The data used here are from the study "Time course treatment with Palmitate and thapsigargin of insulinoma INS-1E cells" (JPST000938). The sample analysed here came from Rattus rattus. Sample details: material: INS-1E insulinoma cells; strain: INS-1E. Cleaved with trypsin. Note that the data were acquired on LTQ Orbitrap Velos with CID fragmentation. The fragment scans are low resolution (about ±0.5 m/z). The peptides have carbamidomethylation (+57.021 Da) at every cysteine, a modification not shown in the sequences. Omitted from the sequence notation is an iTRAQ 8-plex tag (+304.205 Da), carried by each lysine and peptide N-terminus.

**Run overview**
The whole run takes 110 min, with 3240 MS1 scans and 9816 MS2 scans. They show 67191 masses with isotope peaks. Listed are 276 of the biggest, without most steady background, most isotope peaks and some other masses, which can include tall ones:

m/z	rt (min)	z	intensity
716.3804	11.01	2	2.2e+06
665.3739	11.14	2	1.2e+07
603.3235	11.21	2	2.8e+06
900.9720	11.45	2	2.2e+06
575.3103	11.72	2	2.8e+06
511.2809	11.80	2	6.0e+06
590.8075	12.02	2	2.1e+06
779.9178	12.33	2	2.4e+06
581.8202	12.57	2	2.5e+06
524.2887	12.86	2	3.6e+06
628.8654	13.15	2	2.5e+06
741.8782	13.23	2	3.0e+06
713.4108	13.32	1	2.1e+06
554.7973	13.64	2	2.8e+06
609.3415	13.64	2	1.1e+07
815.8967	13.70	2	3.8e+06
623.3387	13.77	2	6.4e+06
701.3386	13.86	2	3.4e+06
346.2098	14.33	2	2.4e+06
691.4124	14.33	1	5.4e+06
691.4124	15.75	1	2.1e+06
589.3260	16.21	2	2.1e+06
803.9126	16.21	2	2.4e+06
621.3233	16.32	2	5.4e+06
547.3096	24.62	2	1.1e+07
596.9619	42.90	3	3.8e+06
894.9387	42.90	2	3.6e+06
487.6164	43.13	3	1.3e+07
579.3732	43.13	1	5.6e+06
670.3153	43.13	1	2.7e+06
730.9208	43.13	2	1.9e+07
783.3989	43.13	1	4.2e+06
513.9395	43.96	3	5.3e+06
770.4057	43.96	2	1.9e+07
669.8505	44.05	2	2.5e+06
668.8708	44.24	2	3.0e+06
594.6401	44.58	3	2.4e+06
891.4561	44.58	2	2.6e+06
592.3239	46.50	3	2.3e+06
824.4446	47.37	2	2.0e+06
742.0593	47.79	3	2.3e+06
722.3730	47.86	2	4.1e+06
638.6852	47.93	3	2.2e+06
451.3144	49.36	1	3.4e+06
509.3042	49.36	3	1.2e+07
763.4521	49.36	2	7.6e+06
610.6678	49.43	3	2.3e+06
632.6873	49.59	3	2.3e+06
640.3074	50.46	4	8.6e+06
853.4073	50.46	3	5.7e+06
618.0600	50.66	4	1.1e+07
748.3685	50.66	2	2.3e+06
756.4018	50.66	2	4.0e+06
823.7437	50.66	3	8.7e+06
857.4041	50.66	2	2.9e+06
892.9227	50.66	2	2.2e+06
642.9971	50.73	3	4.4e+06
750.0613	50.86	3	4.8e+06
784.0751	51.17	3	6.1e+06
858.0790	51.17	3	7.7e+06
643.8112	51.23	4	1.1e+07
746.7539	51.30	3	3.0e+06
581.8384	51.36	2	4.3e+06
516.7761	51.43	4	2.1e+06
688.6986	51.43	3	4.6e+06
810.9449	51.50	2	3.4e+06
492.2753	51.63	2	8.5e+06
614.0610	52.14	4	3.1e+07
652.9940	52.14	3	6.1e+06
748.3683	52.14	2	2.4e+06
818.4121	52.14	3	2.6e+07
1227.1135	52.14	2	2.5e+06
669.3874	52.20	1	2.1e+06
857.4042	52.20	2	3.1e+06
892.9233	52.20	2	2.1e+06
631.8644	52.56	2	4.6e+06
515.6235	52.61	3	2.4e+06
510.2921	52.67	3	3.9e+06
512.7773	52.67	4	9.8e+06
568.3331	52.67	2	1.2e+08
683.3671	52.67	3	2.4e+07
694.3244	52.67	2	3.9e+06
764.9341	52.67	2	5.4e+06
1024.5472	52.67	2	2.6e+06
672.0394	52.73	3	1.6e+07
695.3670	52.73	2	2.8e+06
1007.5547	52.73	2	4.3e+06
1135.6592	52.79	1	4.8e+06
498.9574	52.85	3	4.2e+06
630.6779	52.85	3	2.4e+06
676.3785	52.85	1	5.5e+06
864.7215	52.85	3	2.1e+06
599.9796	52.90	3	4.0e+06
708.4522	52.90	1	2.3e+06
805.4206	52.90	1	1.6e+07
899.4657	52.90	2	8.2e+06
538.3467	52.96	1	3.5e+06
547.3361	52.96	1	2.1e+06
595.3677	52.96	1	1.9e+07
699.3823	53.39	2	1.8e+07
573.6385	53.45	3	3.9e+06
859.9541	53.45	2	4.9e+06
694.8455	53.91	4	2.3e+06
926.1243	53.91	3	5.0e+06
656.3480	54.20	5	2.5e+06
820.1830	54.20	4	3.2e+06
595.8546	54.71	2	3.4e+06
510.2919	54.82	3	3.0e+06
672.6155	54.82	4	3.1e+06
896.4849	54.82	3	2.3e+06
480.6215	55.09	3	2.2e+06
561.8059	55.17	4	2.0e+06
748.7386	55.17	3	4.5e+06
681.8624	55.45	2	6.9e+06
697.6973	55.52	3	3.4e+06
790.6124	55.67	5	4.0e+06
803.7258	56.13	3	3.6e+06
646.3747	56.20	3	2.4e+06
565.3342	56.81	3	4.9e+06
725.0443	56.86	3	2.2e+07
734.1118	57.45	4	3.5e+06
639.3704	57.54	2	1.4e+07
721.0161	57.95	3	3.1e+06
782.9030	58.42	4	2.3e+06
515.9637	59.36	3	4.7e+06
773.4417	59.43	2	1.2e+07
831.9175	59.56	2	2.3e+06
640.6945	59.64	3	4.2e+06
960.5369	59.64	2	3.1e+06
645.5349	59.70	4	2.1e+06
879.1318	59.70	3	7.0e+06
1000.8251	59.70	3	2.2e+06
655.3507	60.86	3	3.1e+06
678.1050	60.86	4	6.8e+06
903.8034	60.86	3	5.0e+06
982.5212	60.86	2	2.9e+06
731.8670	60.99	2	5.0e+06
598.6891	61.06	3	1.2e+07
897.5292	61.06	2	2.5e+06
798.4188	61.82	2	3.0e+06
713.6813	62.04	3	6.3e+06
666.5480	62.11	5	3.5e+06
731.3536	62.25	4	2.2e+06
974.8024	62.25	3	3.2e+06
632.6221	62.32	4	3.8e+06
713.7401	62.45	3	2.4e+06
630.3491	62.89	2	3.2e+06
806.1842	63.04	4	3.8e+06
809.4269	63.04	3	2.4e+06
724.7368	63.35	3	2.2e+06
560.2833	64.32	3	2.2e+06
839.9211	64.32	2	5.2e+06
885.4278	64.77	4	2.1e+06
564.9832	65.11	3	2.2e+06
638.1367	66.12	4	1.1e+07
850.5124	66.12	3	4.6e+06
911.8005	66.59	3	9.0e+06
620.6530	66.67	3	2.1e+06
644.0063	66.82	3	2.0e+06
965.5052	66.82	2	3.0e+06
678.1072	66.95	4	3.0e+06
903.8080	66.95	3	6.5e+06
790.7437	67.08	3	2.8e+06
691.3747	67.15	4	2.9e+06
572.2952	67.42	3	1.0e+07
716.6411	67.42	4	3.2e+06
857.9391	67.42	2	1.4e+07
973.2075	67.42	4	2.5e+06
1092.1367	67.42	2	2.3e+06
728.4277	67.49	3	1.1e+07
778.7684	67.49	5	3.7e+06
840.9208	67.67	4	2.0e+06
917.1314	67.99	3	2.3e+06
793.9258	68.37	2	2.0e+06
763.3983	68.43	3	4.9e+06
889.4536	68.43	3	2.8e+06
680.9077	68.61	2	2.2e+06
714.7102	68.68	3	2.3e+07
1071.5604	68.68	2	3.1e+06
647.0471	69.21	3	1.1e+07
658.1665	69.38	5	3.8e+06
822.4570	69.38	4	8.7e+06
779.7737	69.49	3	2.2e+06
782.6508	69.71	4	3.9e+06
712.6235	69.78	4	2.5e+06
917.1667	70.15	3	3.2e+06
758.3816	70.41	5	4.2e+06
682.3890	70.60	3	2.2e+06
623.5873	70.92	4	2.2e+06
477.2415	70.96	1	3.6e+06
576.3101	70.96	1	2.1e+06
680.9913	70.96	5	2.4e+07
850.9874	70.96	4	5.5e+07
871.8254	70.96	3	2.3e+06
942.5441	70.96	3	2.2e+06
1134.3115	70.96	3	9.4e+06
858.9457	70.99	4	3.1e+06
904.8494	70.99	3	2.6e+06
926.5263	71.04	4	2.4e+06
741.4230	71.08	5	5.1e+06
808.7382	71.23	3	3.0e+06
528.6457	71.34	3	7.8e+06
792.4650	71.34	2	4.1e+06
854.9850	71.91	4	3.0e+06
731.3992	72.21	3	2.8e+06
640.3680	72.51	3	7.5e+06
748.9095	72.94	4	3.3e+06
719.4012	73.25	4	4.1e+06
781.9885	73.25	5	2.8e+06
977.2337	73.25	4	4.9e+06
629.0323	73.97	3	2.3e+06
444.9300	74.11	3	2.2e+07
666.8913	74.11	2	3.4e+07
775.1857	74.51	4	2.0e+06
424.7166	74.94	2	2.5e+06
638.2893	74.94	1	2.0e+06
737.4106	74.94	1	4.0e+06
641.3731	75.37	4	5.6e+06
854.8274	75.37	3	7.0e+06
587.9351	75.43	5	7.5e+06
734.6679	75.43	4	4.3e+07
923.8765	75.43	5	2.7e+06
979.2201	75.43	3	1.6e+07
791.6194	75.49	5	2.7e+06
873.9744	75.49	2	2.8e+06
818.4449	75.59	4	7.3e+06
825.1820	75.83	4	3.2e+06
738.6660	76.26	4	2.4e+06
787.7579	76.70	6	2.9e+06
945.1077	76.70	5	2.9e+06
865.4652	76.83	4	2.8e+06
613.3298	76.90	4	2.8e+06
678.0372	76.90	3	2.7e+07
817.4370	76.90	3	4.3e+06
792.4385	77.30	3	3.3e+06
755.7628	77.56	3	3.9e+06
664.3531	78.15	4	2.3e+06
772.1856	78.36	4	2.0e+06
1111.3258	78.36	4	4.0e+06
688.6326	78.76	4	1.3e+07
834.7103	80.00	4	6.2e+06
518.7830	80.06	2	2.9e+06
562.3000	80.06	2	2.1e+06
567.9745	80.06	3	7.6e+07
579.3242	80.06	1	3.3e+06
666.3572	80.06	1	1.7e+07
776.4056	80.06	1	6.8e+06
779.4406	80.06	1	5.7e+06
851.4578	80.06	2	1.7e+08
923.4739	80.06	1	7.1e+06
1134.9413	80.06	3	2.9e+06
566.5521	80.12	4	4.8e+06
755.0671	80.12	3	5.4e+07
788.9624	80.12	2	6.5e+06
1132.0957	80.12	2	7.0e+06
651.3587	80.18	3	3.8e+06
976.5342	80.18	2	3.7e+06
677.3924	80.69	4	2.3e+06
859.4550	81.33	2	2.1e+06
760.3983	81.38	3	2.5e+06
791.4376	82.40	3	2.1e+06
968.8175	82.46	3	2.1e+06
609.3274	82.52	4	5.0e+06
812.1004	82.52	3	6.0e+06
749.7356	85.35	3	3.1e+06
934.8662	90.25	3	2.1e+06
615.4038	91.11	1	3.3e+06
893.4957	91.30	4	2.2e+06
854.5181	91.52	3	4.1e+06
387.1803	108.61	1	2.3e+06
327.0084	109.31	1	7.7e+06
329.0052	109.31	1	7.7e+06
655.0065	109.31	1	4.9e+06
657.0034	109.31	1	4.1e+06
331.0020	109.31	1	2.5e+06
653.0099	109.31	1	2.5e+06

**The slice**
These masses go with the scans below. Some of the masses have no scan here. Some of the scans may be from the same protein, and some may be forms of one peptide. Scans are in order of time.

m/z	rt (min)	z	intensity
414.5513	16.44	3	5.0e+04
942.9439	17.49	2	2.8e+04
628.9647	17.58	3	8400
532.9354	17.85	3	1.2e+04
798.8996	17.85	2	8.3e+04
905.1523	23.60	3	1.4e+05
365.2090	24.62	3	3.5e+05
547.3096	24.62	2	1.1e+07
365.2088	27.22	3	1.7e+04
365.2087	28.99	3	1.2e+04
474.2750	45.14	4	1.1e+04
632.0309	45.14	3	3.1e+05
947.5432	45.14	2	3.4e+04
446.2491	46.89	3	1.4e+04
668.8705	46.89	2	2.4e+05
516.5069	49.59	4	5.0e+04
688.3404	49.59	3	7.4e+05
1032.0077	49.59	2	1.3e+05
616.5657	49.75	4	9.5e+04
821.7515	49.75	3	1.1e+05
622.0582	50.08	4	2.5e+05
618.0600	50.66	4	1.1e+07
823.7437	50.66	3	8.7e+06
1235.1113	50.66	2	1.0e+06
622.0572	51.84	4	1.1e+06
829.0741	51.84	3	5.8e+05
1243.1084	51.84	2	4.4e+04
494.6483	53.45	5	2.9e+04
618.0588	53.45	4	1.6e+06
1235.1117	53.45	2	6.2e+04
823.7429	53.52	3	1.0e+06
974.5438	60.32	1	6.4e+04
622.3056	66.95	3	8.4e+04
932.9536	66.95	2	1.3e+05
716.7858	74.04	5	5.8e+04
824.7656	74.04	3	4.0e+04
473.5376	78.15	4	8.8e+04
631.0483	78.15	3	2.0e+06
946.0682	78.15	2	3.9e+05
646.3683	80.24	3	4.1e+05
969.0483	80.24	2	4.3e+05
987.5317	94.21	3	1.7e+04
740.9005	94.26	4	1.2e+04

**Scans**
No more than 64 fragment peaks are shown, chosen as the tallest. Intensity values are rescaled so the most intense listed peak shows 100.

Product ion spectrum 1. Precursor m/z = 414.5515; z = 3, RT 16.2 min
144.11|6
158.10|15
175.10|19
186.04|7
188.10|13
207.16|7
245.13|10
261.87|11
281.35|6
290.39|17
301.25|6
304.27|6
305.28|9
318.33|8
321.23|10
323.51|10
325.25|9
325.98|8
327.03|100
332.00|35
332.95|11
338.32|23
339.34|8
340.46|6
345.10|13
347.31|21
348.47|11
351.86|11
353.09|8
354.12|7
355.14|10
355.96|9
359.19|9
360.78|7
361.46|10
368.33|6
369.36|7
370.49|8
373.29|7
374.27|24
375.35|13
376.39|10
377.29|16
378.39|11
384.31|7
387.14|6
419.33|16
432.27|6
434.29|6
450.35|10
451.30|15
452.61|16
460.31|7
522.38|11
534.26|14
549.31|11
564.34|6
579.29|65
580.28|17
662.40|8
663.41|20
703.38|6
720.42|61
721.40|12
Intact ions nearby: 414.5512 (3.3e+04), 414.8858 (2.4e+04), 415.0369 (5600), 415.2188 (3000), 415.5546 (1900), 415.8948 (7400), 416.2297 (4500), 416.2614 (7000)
Sequence: NDEGIAYR (confident)
Protein: Peroxiredoxin-2 (Prdx2, P35704, Rattus norvegicus)
Assigned peaks: 175.10: y(1); 338.32: y(2); 522.38: y(4); 261.87: y(4)++; 579.29: y(5); 290.39: y(5)++; 355.14: y(6)++; 419.33: b(1); 663.41: b(3); 720.42: b(4); 360.78: b(4)++; 321.23: y(2)-NH3; 534.26: b(2) or b(7)++; 580.28: y(5) iso1; 721.40: b(4) iso1

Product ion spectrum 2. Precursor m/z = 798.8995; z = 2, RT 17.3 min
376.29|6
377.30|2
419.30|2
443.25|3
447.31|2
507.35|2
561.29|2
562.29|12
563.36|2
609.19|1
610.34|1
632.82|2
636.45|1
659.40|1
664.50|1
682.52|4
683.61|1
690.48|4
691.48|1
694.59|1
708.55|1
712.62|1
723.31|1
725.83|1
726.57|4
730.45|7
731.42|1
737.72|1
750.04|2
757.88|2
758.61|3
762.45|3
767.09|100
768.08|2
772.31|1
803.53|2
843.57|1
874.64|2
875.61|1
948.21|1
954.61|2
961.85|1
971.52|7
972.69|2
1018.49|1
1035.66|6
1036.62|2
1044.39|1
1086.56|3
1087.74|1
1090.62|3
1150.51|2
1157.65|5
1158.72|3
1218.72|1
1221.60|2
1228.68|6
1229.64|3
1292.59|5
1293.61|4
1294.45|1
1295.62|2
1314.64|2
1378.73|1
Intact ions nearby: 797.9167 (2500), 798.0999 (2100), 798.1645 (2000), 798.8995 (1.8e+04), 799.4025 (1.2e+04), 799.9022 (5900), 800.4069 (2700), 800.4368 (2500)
Sequence: AADQIASEQGM(ox)R (probable)
Protein: Golgin subfamily A member 1 (Golga1, A6JEW1, Rattus norvegicus)
Assigned peaks: 507.35: y(4); 1035.66: y(9); 1221.60: y(11); 376.29: b(1); 562.29: b(3); 690.48: b(4); 874.64: b(6); 1090.62: b(8); 377.30: b(1) iso1; 563.36: b(3) iso1; 691.48: b(4) iso1; 875.61: b(6) iso1; 1036.62: y(9) iso1

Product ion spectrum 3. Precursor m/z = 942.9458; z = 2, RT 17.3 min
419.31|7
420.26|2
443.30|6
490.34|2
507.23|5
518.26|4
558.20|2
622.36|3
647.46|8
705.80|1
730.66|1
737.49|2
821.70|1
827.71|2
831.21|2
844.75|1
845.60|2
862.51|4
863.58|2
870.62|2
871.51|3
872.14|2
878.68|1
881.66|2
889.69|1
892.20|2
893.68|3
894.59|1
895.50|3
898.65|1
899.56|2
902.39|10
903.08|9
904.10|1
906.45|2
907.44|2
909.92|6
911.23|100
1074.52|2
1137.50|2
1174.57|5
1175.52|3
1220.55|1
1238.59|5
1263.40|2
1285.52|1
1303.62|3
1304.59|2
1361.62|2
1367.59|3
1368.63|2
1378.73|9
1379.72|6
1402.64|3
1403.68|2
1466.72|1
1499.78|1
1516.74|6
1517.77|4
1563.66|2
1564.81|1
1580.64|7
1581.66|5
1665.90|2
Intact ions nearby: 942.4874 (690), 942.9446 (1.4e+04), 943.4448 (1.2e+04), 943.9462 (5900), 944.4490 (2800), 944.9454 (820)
Sequence: NVETNQCLDNM(ox)AR (confident)
Protein: Polypeptide N-acetylgalactosaminyltransferase 1 (Galnt1, Q10473, Rattus norvegicus)
Assigned peaks: 507.23: y(4); 622.36: y(5); 895.50: y(7); 1238.59: y(10); 1367.59: y(11); 419.31: b(1); 518.26: b(2); 647.46: b(3); 862.51: b(5); 1378.73: b(9); 420.26: b(1) iso1; 863.58: b(5) iso1; 1368.63: y(11) iso1; 1379.72: b(9) iso1

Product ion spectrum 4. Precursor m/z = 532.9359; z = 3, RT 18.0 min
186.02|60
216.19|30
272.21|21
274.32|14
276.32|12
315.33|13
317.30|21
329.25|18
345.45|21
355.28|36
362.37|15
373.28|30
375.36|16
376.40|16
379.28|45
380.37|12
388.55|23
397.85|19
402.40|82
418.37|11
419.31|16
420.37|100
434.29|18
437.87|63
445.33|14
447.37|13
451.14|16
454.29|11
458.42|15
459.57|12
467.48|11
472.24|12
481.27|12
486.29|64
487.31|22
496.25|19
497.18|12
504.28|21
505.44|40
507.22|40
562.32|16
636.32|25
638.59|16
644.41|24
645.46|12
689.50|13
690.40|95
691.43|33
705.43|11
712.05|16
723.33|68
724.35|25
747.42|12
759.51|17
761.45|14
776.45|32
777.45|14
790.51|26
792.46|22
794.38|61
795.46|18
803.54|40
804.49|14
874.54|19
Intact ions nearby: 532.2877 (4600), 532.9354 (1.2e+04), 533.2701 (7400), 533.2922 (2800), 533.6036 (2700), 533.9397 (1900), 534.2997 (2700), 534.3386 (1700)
The same neutral mass as scan 2, at another charge. Recurring here: that scan's b(3), b(4), b(6) and y(4).
Sequence: AADQIASEQGM(ox)R (confident)
Protein: Golgin subfamily A member 1 (Golga1, A6JEW1, Rattus norvegicus)
Assigned peaks: 379.28: y(3); 507.22: y(4); 636.32: y(5); 723.33: y(6); 362.37: y(6)++; 794.38: y(7); 397.85: y(7)++; 454.29: y(8)++; 447.37: b(2); 562.32: b(3); 690.40: b(4); 803.54: b(5); 874.54: b(6); 437.87: b(6)++; 481.27: b(7)++; 638.59: b(10)++; 712.05: b(11)++; 419.31: a(2); 380.37: y(3) iso1; 691.43: b(4) iso1; 724.35: y(6) iso1; 795.46: y(7) iso1; 804.49: b(5) iso1

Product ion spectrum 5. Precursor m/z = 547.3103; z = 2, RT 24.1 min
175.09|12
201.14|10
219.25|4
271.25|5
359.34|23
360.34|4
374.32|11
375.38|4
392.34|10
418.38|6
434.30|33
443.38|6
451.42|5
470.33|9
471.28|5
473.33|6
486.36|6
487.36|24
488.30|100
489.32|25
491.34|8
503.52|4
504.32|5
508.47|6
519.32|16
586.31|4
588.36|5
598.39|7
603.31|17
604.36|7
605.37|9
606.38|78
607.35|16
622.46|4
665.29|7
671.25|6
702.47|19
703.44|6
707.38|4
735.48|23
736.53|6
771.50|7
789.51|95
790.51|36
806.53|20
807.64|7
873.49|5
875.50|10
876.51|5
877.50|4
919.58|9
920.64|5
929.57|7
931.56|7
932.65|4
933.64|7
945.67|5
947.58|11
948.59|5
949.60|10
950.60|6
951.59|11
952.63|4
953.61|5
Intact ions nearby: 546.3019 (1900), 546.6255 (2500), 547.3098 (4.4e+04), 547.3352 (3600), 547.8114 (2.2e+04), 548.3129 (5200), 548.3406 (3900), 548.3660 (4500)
Sequence: SVDEALR (confident)
Protein: Peroxiredoxin-2 (Prdx2, P35704, Rattus norvegicus) (or a close relative)
Assigned peaks: 175.09: y(1); 359.34: y(3); 488.30: y(4); 603.31: y(5); 702.47: y(6); 392.34: b(1); 491.34: b(2); 606.38: b(3); 735.48: b(4); 806.53: b(5); 919.58: b(6); 271.25: y(2)-NH3; 470.33: y(4)-H2O; 586.31: y(5)-NH3; 473.33: b(2)-H2O; 588.36: b(3)-H2O; 360.34: y(3) iso1; 489.32: y(4) iso1; 604.36: y(5) iso1; 607.35: b(3) iso1; 703.44: y(6) iso1; 736.53: b(4) iso1; 807.64: b(5) iso1; 920.64: b(6) iso1

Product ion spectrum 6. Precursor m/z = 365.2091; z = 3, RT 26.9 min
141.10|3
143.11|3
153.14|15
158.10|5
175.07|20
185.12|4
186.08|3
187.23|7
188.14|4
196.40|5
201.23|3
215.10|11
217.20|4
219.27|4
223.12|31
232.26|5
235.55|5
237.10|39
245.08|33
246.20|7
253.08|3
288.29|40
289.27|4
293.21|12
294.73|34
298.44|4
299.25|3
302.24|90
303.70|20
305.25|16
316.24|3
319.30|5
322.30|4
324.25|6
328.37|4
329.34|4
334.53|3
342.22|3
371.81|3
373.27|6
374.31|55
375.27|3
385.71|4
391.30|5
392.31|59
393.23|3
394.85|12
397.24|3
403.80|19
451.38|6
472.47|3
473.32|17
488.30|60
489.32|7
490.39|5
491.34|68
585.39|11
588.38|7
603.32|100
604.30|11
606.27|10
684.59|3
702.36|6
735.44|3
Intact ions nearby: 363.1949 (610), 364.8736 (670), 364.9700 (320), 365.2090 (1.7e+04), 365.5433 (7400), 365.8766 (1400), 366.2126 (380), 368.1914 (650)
Same neutral mass as scan 5, at another charge, but 3 min later. The peaks in common include that scan's b(1), b(2), b(3), b(4), y(1), y(4), y(5) and y(6).
Sequence: SVDEALR (confident)
Protein: Peroxiredoxin-2 (Prdx2, P35704, Rattus norvegicus) (or a close relative)
Assigned peaks: 175.07: y(1); 288.29: y(2); 488.30: y(4); 245.08: y(4)++; 603.32: y(5); 302.24: y(5)++; 702.36: y(6); 392.31: b(1); 491.34: b(2); 606.27: b(3); 303.70: b(3)++; 735.44: b(4); 403.80: b(5)++; 158.10: y(1)-NH3; 342.22: y(3)-NH3; 293.21: y(5)-H2O++; 473.32: b(2)-H2O; 588.38: b(3)-H2O; 394.85: b(5)-H2O++; 393.23: b(1) iso1; 489.32: y(4) iso1; 604.30: y(5) iso1

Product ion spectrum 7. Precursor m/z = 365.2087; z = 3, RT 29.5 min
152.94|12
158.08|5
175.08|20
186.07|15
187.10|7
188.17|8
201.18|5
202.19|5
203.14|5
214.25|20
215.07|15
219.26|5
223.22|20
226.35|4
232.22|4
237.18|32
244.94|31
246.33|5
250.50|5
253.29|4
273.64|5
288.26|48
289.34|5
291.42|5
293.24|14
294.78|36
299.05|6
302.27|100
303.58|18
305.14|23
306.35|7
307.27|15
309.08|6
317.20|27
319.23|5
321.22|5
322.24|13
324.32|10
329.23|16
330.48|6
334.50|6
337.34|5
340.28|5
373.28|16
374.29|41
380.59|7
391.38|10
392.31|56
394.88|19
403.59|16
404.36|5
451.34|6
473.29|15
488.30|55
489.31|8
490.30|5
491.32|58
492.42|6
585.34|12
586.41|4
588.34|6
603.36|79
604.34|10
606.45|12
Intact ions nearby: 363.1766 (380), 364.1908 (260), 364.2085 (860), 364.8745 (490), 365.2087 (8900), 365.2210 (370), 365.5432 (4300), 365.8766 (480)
Same precursor as scan 6, but 3 min later. Recurring here: that scan's b(2), b(3), y(1), y(2), y(4), y(4)++, y(5) and y(5)++.
Sequence: SVDEALR (probable)
Protein: Peroxiredoxin-2 (Prdx2, P35704, Rattus norvegicus) (or a close relative)
Assigned peaks: 175.08: y(1); 288.26: y(2); 488.30: y(4); 244.94: y(4)++; 603.36: y(5); 302.27: y(5)++; 392.31: b(1); 491.32: b(2); 606.45: b(3); 158.08: y(1)-NH3; 585.34: y(5)-H2O; 473.29: b(2)-H2O; 588.34: b(3)-H2O; 394.88: b(5)-H2O++; 489.31: y(4) iso1; 492.42: b(2) iso1; 586.41: y(5)-H2O iso1; 604.34: y(5) iso1

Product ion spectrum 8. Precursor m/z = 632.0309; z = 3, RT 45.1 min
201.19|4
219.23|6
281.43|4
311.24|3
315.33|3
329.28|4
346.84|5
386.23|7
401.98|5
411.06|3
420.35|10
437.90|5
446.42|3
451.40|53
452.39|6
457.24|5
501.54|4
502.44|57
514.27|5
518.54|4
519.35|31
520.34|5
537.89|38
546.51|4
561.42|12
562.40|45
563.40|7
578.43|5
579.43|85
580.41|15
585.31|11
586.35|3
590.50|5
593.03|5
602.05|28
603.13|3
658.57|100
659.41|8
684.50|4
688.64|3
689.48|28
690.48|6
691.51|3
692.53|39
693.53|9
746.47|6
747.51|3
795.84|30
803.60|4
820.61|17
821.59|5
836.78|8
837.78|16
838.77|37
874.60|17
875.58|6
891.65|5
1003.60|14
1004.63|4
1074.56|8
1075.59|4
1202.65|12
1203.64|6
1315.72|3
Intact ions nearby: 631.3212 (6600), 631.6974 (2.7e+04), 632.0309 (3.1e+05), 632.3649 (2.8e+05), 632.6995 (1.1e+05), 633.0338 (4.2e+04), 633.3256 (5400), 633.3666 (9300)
Sequence: DVVAGQEAQIQK (confident)
Protein: Golgin subfamily A member 1 (Golga1, A6JEW1, Rattus norvegicus)
Assigned peaks: 451.40: y(1); 579.43: y(2); 692.53: y(3); 346.84: y(3)++; 820.61: y(4); 891.65: y(5); 446.42: y(5)++; 688.64: y(10)++; 420.35: b(1); 519.35: b(2); 689.48: b(4); 746.47: b(5); 874.60: b(6); 437.90: b(6)++; 1003.60: b(7); 502.44: b(7)++; 1074.56: b(8); 537.89: b(8)++; 1202.65: b(9); 602.05: b(9)++; 1315.72: b(10); 658.57: b(10)++; 561.42: y(2)-H2O; 562.40: y(2)-NH3; 803.60: y(4)-NH3; 593.03: b(9)-H2O++; 590.50: a(3); 452.39: y(1) iso1; 520.34: b(2) iso1; 563.40: y(2)-NH3 iso1; 580.41: y(2) iso1; 690.48: b(4) iso1; 693.53: y(3) iso1; 747.51: b(5) iso1; 821.59: y(4) iso1; 875.58: b(6) iso1; 1004.63: b(7) iso1; 1075.59: b(8) iso1; 1203.64: b(9) iso1

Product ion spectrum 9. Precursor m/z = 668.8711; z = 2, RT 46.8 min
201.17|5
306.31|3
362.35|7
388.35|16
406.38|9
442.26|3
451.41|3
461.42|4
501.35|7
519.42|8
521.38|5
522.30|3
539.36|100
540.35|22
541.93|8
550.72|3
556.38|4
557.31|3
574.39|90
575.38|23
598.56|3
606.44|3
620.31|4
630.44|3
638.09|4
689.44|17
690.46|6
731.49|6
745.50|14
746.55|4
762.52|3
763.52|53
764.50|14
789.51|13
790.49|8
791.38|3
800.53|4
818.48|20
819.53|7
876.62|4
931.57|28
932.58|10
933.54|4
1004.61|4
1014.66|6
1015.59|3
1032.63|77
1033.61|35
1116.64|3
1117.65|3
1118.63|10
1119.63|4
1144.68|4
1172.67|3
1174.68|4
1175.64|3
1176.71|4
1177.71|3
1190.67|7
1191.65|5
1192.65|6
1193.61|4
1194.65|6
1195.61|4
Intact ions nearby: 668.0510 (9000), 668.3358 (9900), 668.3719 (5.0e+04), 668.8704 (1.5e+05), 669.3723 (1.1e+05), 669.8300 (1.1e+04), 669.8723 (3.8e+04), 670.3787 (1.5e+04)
Sequence: TLEDLQSAR (confident)
Protein: Dynamin-binding protein (Dnmbp, M0R4F8, Rattus norvegicus)
Assigned peaks: 461.42: y(4); 574.39: y(5); 689.44: y(6); 818.48: y(7); 931.57: y(8); 406.38: b(1); 519.42: b(2); 763.52: b(4); 876.62: b(5); 1004.61: b(6); 556.38: y(5)-H2O; 800.53: y(7)-H2O; 501.35: b(2)-H2O; 630.44: b(3)-H2O; 745.50: b(4)-H2O; 1144.68: b(8)-H2O; 575.38: y(5) iso1; 690.46: y(6) iso1; 746.55: b(4)-H2O iso1; 764.50: b(4) iso1; 819.53: y(7) iso1; 932.58: y(8) iso1

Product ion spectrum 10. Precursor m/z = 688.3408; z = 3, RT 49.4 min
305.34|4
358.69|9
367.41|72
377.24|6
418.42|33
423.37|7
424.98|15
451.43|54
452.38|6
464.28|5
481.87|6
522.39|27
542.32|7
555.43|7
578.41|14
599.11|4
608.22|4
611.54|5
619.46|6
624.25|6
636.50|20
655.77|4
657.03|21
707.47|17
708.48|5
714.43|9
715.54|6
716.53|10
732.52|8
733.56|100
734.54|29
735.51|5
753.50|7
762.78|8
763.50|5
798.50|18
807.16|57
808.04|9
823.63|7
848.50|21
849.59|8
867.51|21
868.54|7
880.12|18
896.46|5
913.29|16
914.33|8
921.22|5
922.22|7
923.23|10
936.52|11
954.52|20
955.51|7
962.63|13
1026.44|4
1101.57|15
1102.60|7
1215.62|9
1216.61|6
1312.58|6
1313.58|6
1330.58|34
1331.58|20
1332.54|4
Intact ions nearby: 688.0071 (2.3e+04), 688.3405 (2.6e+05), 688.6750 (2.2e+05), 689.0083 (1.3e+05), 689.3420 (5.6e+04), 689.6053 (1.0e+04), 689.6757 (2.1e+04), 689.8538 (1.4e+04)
Sequence: LCECSFNDPNAK (confident)
Protein: Zinc finger RNA-binding protein (Zfr, Q562A2, Rattus norvegicus)
Assigned peaks: 451.43: y(1); 522.39: y(2); 636.50: y(3); 733.56: y(4); 367.41: y(4)++; 848.50: y(5); 424.98: y(5)++; 962.63: y(6); 481.87: y(6)++; 555.43: y(7)++; 599.11: y(8)++; 823.63: y(11)++; 418.42: b(1); 578.41: b(2); 707.47: b(3); 867.51: b(4); 954.52: b(5); 1101.57: b(6); 1215.62: b(7); 1330.58: b(8); 714.43: b(9)++; 807.16: b(11)++; 619.46: y(3)-NH3; 716.53: y(4)-NH3; 936.52: b(5)-H2O; 542.32: b(6)-H2O++; 657.03: b(8)-H2O++; 452.38: y(1) iso1; 708.48: b(3) iso1; 734.54: y(4) iso1; 849.59: y(5) iso1; 868.54: b(4) iso1; 955.51: b(5) iso1; 1102.60: b(6) iso1; 1216.61: b(7) iso1; 1331.58: b(8) iso1

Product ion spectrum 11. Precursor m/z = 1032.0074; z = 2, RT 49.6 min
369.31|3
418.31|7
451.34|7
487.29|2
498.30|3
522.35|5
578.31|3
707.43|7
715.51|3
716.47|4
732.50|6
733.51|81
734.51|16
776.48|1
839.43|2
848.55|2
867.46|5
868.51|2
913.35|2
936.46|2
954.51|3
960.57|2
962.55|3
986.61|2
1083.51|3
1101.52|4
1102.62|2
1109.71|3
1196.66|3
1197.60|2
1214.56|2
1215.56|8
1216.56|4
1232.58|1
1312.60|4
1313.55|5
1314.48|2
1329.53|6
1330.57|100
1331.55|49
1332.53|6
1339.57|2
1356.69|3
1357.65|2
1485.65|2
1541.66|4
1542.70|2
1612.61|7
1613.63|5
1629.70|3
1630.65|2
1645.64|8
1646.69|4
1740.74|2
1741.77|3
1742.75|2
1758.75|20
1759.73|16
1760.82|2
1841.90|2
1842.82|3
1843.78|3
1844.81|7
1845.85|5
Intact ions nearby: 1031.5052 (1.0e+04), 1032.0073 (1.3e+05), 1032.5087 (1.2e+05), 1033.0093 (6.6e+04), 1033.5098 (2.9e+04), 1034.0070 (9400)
Same neutral mass as scan 10, in a different charge state and at about the same time. Recurring here: scan 10's b(6), b(7), b(8), y(1), y(2), y(4), y(5) and y(6).
Sequence: LCECSFNDPNAK (confident)
Protein: Zinc finger RNA-binding protein (Zfr, Q562A2, Rattus norvegicus)
Assigned peaks: 451.34: y(1); 522.35: y(2); 733.51: y(4); 848.55: y(5); 962.55: y(6); 1109.71: y(7); 1196.66: y(8); 1356.69: y(9); 1645.64: y(11); 418.31: b(1); 578.31: b(2); 707.43: b(3); 867.46: b(4); 954.51: b(5); 1101.52: b(6); 1215.56: b(7); 1330.57: b(8); 1541.66: b(10); 1612.61: b(11); 715.51: y(4)-H2O; 716.47: y(4)-NH3; 936.46: b(5)-H2O; 1083.51: b(6)-H2O; 1312.60: b(8)-H2O; 1313.55: b(8)-NH3; 734.51: y(4) iso1; 868.51: b(4) iso1; 1102.62: b(6) iso1; 1216.56: b(7) iso1; 1314.48: b(8)-NH3 iso1; 1331.55: b(8) iso1; 1357.65: y(9) iso1; 1542.70: b(10) iso1; 1613.63: b(11) iso1; 1646.69: y(11) iso1

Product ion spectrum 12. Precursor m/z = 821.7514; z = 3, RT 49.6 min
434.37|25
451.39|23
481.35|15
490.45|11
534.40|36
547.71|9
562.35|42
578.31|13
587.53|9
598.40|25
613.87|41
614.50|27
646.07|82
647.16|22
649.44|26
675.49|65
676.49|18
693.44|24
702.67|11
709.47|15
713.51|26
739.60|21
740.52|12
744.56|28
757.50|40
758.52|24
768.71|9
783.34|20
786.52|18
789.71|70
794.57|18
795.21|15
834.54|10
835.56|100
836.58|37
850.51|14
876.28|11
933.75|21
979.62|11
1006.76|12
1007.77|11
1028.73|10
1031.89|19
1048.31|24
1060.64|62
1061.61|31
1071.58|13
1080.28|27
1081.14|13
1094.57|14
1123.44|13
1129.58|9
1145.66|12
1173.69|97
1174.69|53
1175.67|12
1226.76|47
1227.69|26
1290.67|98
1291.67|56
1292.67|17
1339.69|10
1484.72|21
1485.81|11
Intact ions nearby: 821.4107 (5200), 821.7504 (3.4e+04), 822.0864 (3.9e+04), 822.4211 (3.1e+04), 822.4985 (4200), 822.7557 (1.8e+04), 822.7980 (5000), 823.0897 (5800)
Sequence: EQICPQIPVDEHDM(ox)K (confident)
Protein: 5-formyltetrahydrofolate cyclo-ligase (Mthfs, A0ABK0LXC0, Rattus norvegicus)
Assigned peaks: 451.39: y(1); 598.40: y(2); 713.51: y(3); 850.51: y(4); 979.62: y(5); 490.45: y(5)++; 1094.57: y(6); 1290.67: y(8); 646.07: y(8)++; 702.67: y(9)++; 434.37: b(1); 562.35: b(2); 675.49: b(3); 835.56: b(4); 1060.64: b(6); 1173.69: b(7); 587.53: b(7)++; 1484.72: b(10); 876.28: b(12)++; 933.75: b(13)++; 693.44: y(9)-H2O++; 534.40: a(2); 1006.76: y(14)-H2O++ or b(14)++; 676.49: b(3) iso1; 836.58: b(4) iso1; 1061.61: b(6) iso1; 1174.69: b(7) iso1; 1291.67: y(8) iso1; 1485.81: b(10) iso1

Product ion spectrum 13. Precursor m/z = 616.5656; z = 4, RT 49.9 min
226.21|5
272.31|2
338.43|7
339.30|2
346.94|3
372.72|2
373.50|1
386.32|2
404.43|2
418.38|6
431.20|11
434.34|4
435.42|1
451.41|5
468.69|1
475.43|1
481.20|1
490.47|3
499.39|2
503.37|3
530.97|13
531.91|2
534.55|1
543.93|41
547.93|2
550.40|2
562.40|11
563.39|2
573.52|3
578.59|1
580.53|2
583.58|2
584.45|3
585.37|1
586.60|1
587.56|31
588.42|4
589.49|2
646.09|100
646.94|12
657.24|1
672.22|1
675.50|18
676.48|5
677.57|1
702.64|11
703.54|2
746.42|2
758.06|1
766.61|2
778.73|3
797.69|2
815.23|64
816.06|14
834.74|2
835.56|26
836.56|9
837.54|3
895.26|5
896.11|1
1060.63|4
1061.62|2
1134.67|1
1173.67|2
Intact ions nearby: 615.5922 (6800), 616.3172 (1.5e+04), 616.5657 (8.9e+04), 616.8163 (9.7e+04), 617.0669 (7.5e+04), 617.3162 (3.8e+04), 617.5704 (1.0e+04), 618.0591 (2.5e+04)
Same neutral mass as scan 12, at another charge and at about the same time. Shared peaks include scan 12's b(4), b(6), b(7), b(7)++, y(1), y(5)++, y(8)++ and y(9)++.
Sequence: EQICPQIPVDEHDM(ox)K (confident)
Protein: 5-formyltetrahydrofolate cyclo-ligase (Mthfs, A0ABK0LXC0, Rattus norvegicus)
Assigned peaks: 451.41: y(1); 226.21: y(1)++; 490.47: y(5)++; 547.93: y(6)++; 646.09: y(8)++; 431.20: y(8)+++; 702.64: y(9)++; 815.23: y(11)++; 543.93: y(11)+++; 895.26: y(12)++; 434.34: b(1); 562.40: b(2); 675.50: b(3); 835.56: b(4); 1060.63: b(6); 530.97: b(6)++; 1173.67: b(7); 587.56: b(7)++; 435.42: b(1) iso1; 563.39: b(2) iso1; 836.56: b(4) iso1; 1061.62: b(6) iso1

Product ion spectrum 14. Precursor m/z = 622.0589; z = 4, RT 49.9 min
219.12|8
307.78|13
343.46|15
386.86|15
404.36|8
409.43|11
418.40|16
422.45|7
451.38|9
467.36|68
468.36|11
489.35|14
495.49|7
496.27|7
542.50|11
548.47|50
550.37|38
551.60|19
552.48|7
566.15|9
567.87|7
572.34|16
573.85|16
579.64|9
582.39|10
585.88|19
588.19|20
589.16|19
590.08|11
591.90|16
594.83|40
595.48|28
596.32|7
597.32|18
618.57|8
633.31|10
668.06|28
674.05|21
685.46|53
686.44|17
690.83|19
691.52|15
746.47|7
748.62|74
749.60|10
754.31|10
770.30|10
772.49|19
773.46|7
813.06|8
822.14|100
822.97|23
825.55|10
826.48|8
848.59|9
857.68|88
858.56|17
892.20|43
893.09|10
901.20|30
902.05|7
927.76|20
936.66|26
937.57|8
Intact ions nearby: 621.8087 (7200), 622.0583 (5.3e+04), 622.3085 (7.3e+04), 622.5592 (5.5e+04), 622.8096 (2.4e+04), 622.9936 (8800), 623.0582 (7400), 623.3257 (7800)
Sequence: LAEQAERYDDM(ox)ASAM(diox)K (probable)
Protein: 14-3-3 protein eta (Ywhah, P68511, Rattus norvegicus)
Assigned peaks: 451.38: y(1); 307.78: y(2)++; 685.46: y(3); 772.49: y(4); 386.86: y(4)++; 422.45: y(5)++; 770.30: y(10)++; 418.40: b(1); 489.35: b(2); 618.57: b(3); 746.47: b(4); 633.31: b(8)++; 690.83: b(9)++; 748.62: b(10)++; 822.14: b(11)++; 857.68: b(12)++; 901.20: b(13)++; 936.66: b(14)++; 597.32: y(2)-NH3; 813.06: b(11)-H2O++; 848.59: b(12)-H2O++; 892.20: b(13)-H2O++; 686.44: y(3) iso1; 773.46: y(4) iso1

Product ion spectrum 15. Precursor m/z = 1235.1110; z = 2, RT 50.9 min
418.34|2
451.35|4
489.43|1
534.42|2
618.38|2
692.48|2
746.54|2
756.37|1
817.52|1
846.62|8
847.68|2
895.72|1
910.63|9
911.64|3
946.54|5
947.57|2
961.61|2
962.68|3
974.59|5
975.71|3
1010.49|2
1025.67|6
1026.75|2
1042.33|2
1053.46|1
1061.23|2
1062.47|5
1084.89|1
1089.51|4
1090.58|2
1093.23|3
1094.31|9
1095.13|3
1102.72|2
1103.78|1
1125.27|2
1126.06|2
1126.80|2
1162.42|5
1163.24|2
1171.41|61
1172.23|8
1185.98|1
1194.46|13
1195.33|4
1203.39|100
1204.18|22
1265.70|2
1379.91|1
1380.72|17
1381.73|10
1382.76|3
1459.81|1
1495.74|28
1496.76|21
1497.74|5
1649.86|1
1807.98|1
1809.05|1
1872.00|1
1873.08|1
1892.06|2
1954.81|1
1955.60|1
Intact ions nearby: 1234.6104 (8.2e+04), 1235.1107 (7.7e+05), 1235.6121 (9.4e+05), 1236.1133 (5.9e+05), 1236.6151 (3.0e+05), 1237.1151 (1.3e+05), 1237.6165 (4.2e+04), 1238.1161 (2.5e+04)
Relative to scan 14, the neutral mass is about 16.00 Da lighter. Shared peaks include that scan's b(1), b(3) and y(1).
Sequence: LAEQAERYDDM(ox)ASAM(ox)K (confident)
Protein: 14-3-3 protein eta (Ywhah, P68511, Rattus norvegicus)
Assigned peaks: 451.35: y(1); 974.59: y(6); 1089.51: y(7); 418.34: b(1); 618.38: b(3); 817.52: b(5); 946.54: b(6); 1265.70: b(8); 1380.72: b(9); 1495.74: b(10); 947.57: b(6) iso1; 975.71: y(6) iso1; 1090.58: y(7) iso1; 1381.73: b(9) iso1; 1496.76: b(10) iso1

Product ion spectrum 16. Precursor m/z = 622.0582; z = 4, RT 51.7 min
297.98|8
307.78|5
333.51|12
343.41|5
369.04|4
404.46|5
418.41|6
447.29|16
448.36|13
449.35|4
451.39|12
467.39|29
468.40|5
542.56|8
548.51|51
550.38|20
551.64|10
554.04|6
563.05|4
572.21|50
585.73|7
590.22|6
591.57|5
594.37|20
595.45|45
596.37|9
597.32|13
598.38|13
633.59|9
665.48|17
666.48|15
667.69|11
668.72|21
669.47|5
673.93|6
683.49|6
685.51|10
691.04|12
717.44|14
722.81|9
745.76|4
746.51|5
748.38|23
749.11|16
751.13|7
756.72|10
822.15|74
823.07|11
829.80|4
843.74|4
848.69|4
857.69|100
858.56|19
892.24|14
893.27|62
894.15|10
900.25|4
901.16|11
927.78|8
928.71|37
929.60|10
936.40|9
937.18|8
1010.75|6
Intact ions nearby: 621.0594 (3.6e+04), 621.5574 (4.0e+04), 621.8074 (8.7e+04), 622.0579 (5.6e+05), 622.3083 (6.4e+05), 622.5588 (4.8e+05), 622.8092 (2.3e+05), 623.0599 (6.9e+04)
Same precursor as scan 14, but 2 min later. Shared peaks include scan 14's b(10)++, b(11)++, b(12)++, b(13)++, b(14)++, y(1), y(2)++ and y(3).
Sequence: LAEQAERYDDM(ox)ASAM(diox)K (probable)
Protein: 14-3-3 protein eta (Ywhah, P68511, Rattus norvegicus)
Assigned peaks: 451.39: y(1); 307.78: y(2)++; 685.51: y(3); 343.41: y(3)++; 418.41: b(1); 746.51: b(4); 633.59: b(8)++; 691.04: b(9)++; 748.38: b(10)++; 822.15: b(11)++; 857.69: b(12)++; 901.16: b(13)++; 936.40: b(14)++; 597.32: y(2)-NH3

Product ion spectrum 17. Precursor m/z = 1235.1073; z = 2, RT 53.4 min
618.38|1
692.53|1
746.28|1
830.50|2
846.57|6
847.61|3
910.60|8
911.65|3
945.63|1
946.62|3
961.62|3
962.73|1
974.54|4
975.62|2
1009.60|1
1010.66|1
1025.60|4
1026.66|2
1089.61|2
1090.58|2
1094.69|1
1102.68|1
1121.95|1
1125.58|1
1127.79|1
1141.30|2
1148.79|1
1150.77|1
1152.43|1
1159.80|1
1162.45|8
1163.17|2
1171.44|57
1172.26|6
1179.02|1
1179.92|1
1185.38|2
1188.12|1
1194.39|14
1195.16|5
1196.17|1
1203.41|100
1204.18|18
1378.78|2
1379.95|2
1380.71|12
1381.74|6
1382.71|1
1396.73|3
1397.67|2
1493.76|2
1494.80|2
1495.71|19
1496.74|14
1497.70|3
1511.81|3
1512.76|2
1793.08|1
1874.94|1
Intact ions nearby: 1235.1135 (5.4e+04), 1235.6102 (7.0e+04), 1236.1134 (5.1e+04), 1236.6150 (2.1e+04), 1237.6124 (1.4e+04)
Same precursor as scan 15, but 3 min later. The peaks in common include scan 15's b(6), b(9), b(10), y(6) and y(7).
Sequence: LAEQAERYDDM(ox)ASAM(ox)K (probable)
Protein: 14-3-3 protein eta (Ywhah, P68511, Rattus norvegicus)
Assigned peaks: 974.54: y(6); 1089.61: y(7); 946.62: b(6); 1380.71: b(9); 1495.71: b(10); 975.62: y(6) iso1; 1090.58: y(7) iso1; 1381.74: b(9) iso1; 1496.74: b(10) iso1

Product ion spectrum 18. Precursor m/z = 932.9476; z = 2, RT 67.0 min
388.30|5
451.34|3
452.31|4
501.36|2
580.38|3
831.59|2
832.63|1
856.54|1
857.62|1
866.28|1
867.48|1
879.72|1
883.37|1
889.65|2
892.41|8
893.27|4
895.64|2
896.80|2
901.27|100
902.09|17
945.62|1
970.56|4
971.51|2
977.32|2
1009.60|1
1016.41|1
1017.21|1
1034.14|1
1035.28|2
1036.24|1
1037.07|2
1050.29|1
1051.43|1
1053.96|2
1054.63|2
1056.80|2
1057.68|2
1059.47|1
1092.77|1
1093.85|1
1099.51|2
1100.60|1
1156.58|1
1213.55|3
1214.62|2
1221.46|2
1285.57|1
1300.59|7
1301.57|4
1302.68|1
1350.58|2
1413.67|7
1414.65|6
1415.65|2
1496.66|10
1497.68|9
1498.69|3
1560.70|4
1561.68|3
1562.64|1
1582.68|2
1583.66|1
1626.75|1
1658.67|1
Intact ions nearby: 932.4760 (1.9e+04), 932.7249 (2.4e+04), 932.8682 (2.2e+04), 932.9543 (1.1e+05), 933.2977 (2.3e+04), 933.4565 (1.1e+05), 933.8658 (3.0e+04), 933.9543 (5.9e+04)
Sequence: M(ox)LSNENFEEYLR (probable)
Protein: Retinol-binding protein 1 (Rbp1, P02696, Rattus norvegicus)
Assigned peaks: 451.34: y(3); 580.38: y(4); 970.56: y(7); 1213.55: y(9); 1300.59: y(10); 1413.67: y(11); 452.31: b(1); 1414.65: b(9); 1560.70: b(10)-NH3; 971.51: y(7) iso1; 1214.62: y(9) iso1; 1301.57: y(10) iso1; 1415.65: b(9) iso1; 1561.68: b(10)-NH3 iso1

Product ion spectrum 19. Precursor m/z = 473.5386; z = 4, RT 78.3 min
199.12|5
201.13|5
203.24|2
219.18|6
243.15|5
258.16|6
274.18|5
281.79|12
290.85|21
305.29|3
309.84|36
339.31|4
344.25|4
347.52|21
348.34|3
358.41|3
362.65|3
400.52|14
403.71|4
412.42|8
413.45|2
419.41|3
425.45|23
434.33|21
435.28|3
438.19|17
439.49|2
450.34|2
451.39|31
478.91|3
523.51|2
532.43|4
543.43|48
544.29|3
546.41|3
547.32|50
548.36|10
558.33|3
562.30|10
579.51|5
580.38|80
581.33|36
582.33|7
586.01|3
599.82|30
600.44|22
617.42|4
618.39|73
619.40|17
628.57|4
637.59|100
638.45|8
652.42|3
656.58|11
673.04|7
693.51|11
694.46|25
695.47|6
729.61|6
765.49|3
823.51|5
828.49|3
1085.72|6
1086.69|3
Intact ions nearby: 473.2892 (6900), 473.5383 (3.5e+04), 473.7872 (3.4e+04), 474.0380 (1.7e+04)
Sequence: ELAPLQELIEK (confident)
Protein: MOB kinase activator 1A (Mob1a, Q3T1J9, Rattus norvegicus)
Assigned peaks: 451.39: y(1); 580.38: y(2); 290.85: y(2)++; 693.51: y(3); 347.52: y(3)++; 532.43: y(6)++; 637.59: y(8)++; 673.04: y(9)++; 729.61: y(10)++; 434.33: b(1); 547.32: b(2); 618.39: b(3); 309.84: b(3)++; 828.49: b(5); 478.91: b(6)++; 1085.72: b(7); 543.43: b(7)++; 599.82: b(8)++; 656.58: b(9)++; 562.30: y(2)-H2O; 600.44: b(3)-H2O; 435.28: b(1) iso1; 548.36: b(2) iso1; 581.33: y(2) iso1; 619.40: b(3) iso1; 1086.69: b(7) iso1

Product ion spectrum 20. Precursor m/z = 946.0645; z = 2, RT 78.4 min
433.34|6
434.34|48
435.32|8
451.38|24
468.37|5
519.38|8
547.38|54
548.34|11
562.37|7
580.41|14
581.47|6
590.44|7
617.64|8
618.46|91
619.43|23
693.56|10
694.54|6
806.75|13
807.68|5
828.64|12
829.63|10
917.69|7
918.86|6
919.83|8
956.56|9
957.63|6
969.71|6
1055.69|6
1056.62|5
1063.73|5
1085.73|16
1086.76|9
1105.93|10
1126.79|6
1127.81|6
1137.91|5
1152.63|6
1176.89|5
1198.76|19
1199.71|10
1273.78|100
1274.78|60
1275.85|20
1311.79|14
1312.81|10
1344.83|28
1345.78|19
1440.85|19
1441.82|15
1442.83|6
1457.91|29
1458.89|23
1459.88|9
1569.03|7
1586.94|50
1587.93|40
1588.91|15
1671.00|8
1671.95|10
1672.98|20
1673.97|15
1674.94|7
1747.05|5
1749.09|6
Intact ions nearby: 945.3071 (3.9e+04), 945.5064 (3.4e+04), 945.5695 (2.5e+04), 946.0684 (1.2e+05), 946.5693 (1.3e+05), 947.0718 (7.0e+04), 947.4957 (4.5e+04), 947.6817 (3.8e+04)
Same neutral mass as scan 19, at another charge and at about the same time. Shared peaks include that scan's b(1), b(2), b(3), b(5), b(7), y(1), y(2) and y(3).
Sequence: ELAPLQELIEK (probable)
Protein: MOB kinase activator 1A (Mob1a, Q3T1J9, Rattus norvegicus)
Assigned peaks: 451.38: y(1); 580.41: y(2); 693.56: y(3); 806.75: y(4); 468.37: y(5)++; 1063.73: y(6); 1176.89: y(7); 1273.78: y(8); 1344.83: y(9); 1457.91: y(10); 434.34: b(1); 547.38: b(2); 618.46: b(3); 828.64: b(5); 956.56: b(6); 1085.73: b(7); 1198.76: b(8); 1311.79: b(9); 1440.85: b(10); 433.34: y(1)-H2O; 562.37: y(2)-H2O; 917.69: y(5)-H2O; 519.38: a(2); 590.44: a(3); 435.32: b(1) iso1; 548.34: b(2) iso1; 581.47: y(2) iso1; 619.43: b(3) iso1; 694.54: y(3) iso1; 807.68: y(4) iso1; 957.63: b(6) iso1; 1086.76: b(7) iso1; 1199.71: b(8) iso1; 1274.78: y(8) iso1; 1312.81: b(9) iso1; 1345.78: y(9) iso1; 1441.82: b(10) iso1; 1458.89: y(10) iso1

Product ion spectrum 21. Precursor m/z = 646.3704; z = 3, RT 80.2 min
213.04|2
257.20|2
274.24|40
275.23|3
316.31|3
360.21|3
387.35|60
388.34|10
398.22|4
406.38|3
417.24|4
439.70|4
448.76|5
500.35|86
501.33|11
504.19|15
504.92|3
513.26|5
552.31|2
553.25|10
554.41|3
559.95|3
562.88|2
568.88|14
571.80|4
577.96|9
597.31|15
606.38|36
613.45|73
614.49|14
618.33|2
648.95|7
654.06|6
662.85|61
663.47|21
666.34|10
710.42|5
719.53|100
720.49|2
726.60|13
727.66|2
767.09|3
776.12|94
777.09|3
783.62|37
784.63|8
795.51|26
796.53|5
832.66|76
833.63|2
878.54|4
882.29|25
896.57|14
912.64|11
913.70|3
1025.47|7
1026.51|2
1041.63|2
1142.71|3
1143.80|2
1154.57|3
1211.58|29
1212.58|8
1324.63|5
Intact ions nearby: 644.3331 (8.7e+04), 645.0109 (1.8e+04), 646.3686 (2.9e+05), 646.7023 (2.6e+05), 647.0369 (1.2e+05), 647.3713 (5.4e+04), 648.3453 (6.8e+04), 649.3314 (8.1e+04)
Sequence: TM(ox)LETEEGILLLVR (confident)
Protein: Protein diaphanous homolog 1 (Diaph1, F1M775, Rattus norvegicus)
Assigned peaks: 274.24: y(2); 387.35: y(3); 500.35: y(4); 613.45: y(5); 726.60: y(6); 783.62: y(7); 912.64: y(8); 1041.63: y(9); 1142.71: y(10); 571.80: y(10)++; 406.38: b(1); 553.25: b(2); 666.34: b(3); 795.51: b(4); 896.57: b(5); 1025.47: b(6); 1154.57: b(7); 577.96: b(7)++; 1211.58: b(8); 606.38: b(8)++; 1324.63: b(9); 662.85: b(9)++; 719.53: b(10)++; 776.12: b(11)++; 832.66: b(12)++; 882.29: b(13)++; 257.20: y(2)-NH3; 562.88: y(10)-H2O++; 878.54: b(5)-H2O; 568.88: b(7)-H2O++; 597.31: b(8)-H2O++; 654.06: b(9)-H2O++; 710.42: b(10)-H2O++; 388.34: y(3) iso1; 501.33: y(4) iso1; 554.41: b(2) iso1; 614.49: y(5) iso1; 727.66: y(6) iso1; 784.63: y(7) iso1; 796.53: b(4) iso1; 913.70: y(8) iso1; 1026.51: b(6) iso1; 1143.80: y(10) iso1; 1212.58: b(8) iso1

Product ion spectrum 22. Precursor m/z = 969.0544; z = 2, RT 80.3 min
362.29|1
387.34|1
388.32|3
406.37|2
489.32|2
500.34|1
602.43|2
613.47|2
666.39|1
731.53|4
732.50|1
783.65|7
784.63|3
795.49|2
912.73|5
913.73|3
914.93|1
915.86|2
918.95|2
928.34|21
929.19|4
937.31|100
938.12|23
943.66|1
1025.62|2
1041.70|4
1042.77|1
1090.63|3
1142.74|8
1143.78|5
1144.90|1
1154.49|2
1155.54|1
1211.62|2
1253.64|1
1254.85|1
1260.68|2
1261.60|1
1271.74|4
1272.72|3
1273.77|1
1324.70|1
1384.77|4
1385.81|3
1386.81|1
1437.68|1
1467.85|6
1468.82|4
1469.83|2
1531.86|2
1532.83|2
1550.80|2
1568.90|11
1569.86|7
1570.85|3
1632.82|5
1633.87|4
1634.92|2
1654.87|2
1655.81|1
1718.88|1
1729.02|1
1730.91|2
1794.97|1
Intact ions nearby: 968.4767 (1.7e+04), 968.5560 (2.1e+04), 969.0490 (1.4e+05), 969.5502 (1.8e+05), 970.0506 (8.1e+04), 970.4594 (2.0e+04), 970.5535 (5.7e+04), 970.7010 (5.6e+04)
The same neutral mass as scan 21, at another charge and at about the same time. The peaks in common include scan 21's b(8), b(9), y(3), y(5), y(7), y(8), y(9) and y(10).
Sequence: TM(ox)LETEEGILLLVR (probable)
Protein: Protein diaphanous homolog 1 (Diaph1, F1M775, Rattus norvegicus)
Assigned peaks: 387.34: y(3); 613.47: y(5); 783.65: y(7); 912.73: y(8); 1041.70: y(9); 1142.74: y(10); 1271.74: y(11); 1384.77: y(12); 1531.86: y(13); 406.37: b(1); 795.49: b(4); 1211.62: b(8); 1324.70: b(9); 784.63: y(7) iso1; 913.73: y(8) iso1; 1042.77: y(9) iso1; 1143.78: y(10) iso1; 1272.72: y(11) iso1; 1385.81: y(12) iso1

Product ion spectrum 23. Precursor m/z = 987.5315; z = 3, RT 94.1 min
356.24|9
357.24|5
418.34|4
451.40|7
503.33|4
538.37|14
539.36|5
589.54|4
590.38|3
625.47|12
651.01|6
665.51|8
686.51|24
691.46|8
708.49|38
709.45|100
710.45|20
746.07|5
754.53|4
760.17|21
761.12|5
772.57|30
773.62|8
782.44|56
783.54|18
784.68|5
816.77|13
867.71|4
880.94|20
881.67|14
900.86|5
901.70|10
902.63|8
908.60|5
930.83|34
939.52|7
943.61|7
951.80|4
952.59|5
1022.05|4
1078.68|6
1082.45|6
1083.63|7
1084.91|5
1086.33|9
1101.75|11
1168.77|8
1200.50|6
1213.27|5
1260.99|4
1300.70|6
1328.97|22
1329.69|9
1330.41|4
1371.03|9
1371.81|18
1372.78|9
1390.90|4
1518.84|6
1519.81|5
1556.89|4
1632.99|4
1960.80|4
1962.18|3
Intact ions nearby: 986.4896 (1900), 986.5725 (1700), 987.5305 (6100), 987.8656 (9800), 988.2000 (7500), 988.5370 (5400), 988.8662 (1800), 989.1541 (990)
Sequence: GQEYPPPNLAFLEVLSEFSSK (confident)
Protein: a variant or close relative of Cohesin subunit SA (Stag2, A0A0G2K4D9, Rattus norvegicus)
Assigned peaks: 451.40: y(1); 538.37: y(2); 625.47: y(3); 772.57: y(4); 901.70: y(5); 1101.75: y(7); 1329.69: y(9); 665.51: y(9)++; 782.44: b(4); 1300.70: b(9); 1371.81: b(10); 686.51: b(10)++; 1518.84: b(11); 760.17: b(11)++; 816.77: b(12)++; 880.94: b(13)++; 930.83: b(14)++; 1168.77: b(18)++; 1083.63: y(7)-H2O; 1086.33: b(17)-H2O++; 539.36: y(2) iso1; 773.62: y(4) iso1; 783.54: b(4) iso1; 1372.78: b(10) iso1; 1519.81: b(11) iso1

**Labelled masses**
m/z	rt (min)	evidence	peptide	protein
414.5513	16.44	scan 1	NDEGIAYR	Prdx2
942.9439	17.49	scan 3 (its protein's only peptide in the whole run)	NVETNQCLDNM(ox)AR	Galnt1 (rests on one peptide)
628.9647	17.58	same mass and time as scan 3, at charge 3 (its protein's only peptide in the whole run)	NVETNQCLDNM(ox)AR	Galnt1 (rests on one peptide)
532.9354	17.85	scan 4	AADQIASEQGM(ox)R	Golga1
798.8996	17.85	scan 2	AADQIASEQGM(ox)R	Golga1
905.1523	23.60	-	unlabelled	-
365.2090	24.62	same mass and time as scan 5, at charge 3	SVDEALR	Prdx2 (or a close relative)
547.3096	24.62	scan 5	SVDEALR	Prdx2 (or a close relative)
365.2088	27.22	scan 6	SVDEALR	Prdx2 (or a close relative)
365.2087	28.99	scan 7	SVDEALR	Prdx2 (or a close relative)
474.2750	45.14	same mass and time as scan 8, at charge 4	DVVAGQEAQIQK	Golga1
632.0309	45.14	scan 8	DVVAGQEAQIQK	Golga1
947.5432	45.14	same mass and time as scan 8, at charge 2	DVVAGQEAQIQK	Golga1
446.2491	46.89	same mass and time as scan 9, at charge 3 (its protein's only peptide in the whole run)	TLEDLQSAR	Dnmbp (rests on one peptide)
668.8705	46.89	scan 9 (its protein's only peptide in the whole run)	TLEDLQSAR	Dnmbp (rests on one peptide)
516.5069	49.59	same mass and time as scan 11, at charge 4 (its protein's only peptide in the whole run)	LCECSFNDPNAK	Zfr (rests on one peptide)
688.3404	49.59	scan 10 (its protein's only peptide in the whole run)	LCECSFNDPNAK	Zfr (rests on one peptide)
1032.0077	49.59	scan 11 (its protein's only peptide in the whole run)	LCECSFNDPNAK	Zfr (rests on one peptide)
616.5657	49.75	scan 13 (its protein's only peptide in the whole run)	EQICPQIPVDEHDM(ox)K	Mthfs (rests on one peptide)
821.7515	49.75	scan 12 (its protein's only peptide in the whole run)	EQICPQIPVDEHDM(ox)K	Mthfs (rests on one peptide)
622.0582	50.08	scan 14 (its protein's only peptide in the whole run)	LAEQAERYDDM(ox)ASAM(diox)K	Ywhah (rests on one peptide)
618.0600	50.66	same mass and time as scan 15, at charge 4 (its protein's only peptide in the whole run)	LAEQAERYDDM(ox)ASAM(ox)K	Ywhah (rests on one peptide)
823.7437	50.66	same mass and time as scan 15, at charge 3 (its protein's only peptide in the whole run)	LAEQAERYDDM(ox)ASAM(ox)K	Ywhah (rests on one peptide)
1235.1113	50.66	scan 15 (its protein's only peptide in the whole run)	LAEQAERYDDM(ox)ASAM(ox)K	Ywhah (rests on one peptide)
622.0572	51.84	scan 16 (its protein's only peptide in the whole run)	LAEQAERYDDM(ox)ASAM(diox)K	Ywhah (rests on one peptide)
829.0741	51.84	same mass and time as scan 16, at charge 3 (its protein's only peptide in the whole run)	LAEQAERYDDM(ox)ASAM(diox)K	Ywhah (rests on one peptide)
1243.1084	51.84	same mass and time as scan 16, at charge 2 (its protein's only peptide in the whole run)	LAEQAERYDDM(ox)ASAM(diox)K	Ywhah (rests on one peptide)
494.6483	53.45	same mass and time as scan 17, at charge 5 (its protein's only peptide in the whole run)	LAEQAERYDDM(ox)ASAM(ox)K	Ywhah (rests on one peptide)
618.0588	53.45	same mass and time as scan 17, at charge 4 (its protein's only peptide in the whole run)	LAEQAERYDDM(ox)ASAM(ox)K	Ywhah (rests on one peptide)
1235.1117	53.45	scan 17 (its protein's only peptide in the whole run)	LAEQAERYDDM(ox)ASAM(ox)K	Ywhah (rests on one peptide)
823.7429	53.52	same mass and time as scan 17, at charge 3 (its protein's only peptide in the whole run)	LAEQAERYDDM(ox)ASAM(ox)K	Ywhah (rests on one peptide)
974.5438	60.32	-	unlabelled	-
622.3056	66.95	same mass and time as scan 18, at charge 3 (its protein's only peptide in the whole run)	M(ox)LSNENFEEYLR	Rbp1 (rests on one peptide)
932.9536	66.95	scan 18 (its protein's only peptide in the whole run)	M(ox)LSNENFEEYLR	Rbp1 (rests on one peptide)
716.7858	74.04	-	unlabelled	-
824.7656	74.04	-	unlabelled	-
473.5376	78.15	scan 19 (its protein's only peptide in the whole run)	ELAPLQELIEK	Mob1a (rests on one peptide)
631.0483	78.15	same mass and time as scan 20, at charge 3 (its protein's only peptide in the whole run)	ELAPLQELIEK	Mob1a (rests on one peptide)
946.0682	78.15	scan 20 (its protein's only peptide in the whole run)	ELAPLQELIEK	Mob1a (rests on one peptide)
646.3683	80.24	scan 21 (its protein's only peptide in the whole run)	TM(ox)LETEEGILLLVR	Diaph1 (rests on one peptide)
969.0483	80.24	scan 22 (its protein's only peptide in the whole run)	TM(ox)LETEEGILLLVR	Diaph1 (rests on one peptide)
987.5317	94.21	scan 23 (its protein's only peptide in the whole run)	GQEYPPPNLAFLEVLSEFSSK	a variant or close relative of Stag2 (rests on one peptide)
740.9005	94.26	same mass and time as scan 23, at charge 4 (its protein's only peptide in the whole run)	GQEYPPPNLAFLEVLSEFSSK	a variant or close relative of Stag2 (rests on one peptide)

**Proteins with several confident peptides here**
- Scans 1, 5, 6 and 7: 2 peptides of Peroxiredoxin-2 (Prdx2, P35704, Rattus norvegicus). These scans cover residues 120-127 and 151-157 of its 198 residues. 1 of the peptides could also come from a close relative.
- Scans 2, 4 and 8: 2 peptides of Golgin subfamily A member 1 (Golga1, A6JEW1, Rattus norvegicus). These scans cover residues 375-386 and 427-438 of its 758 residues.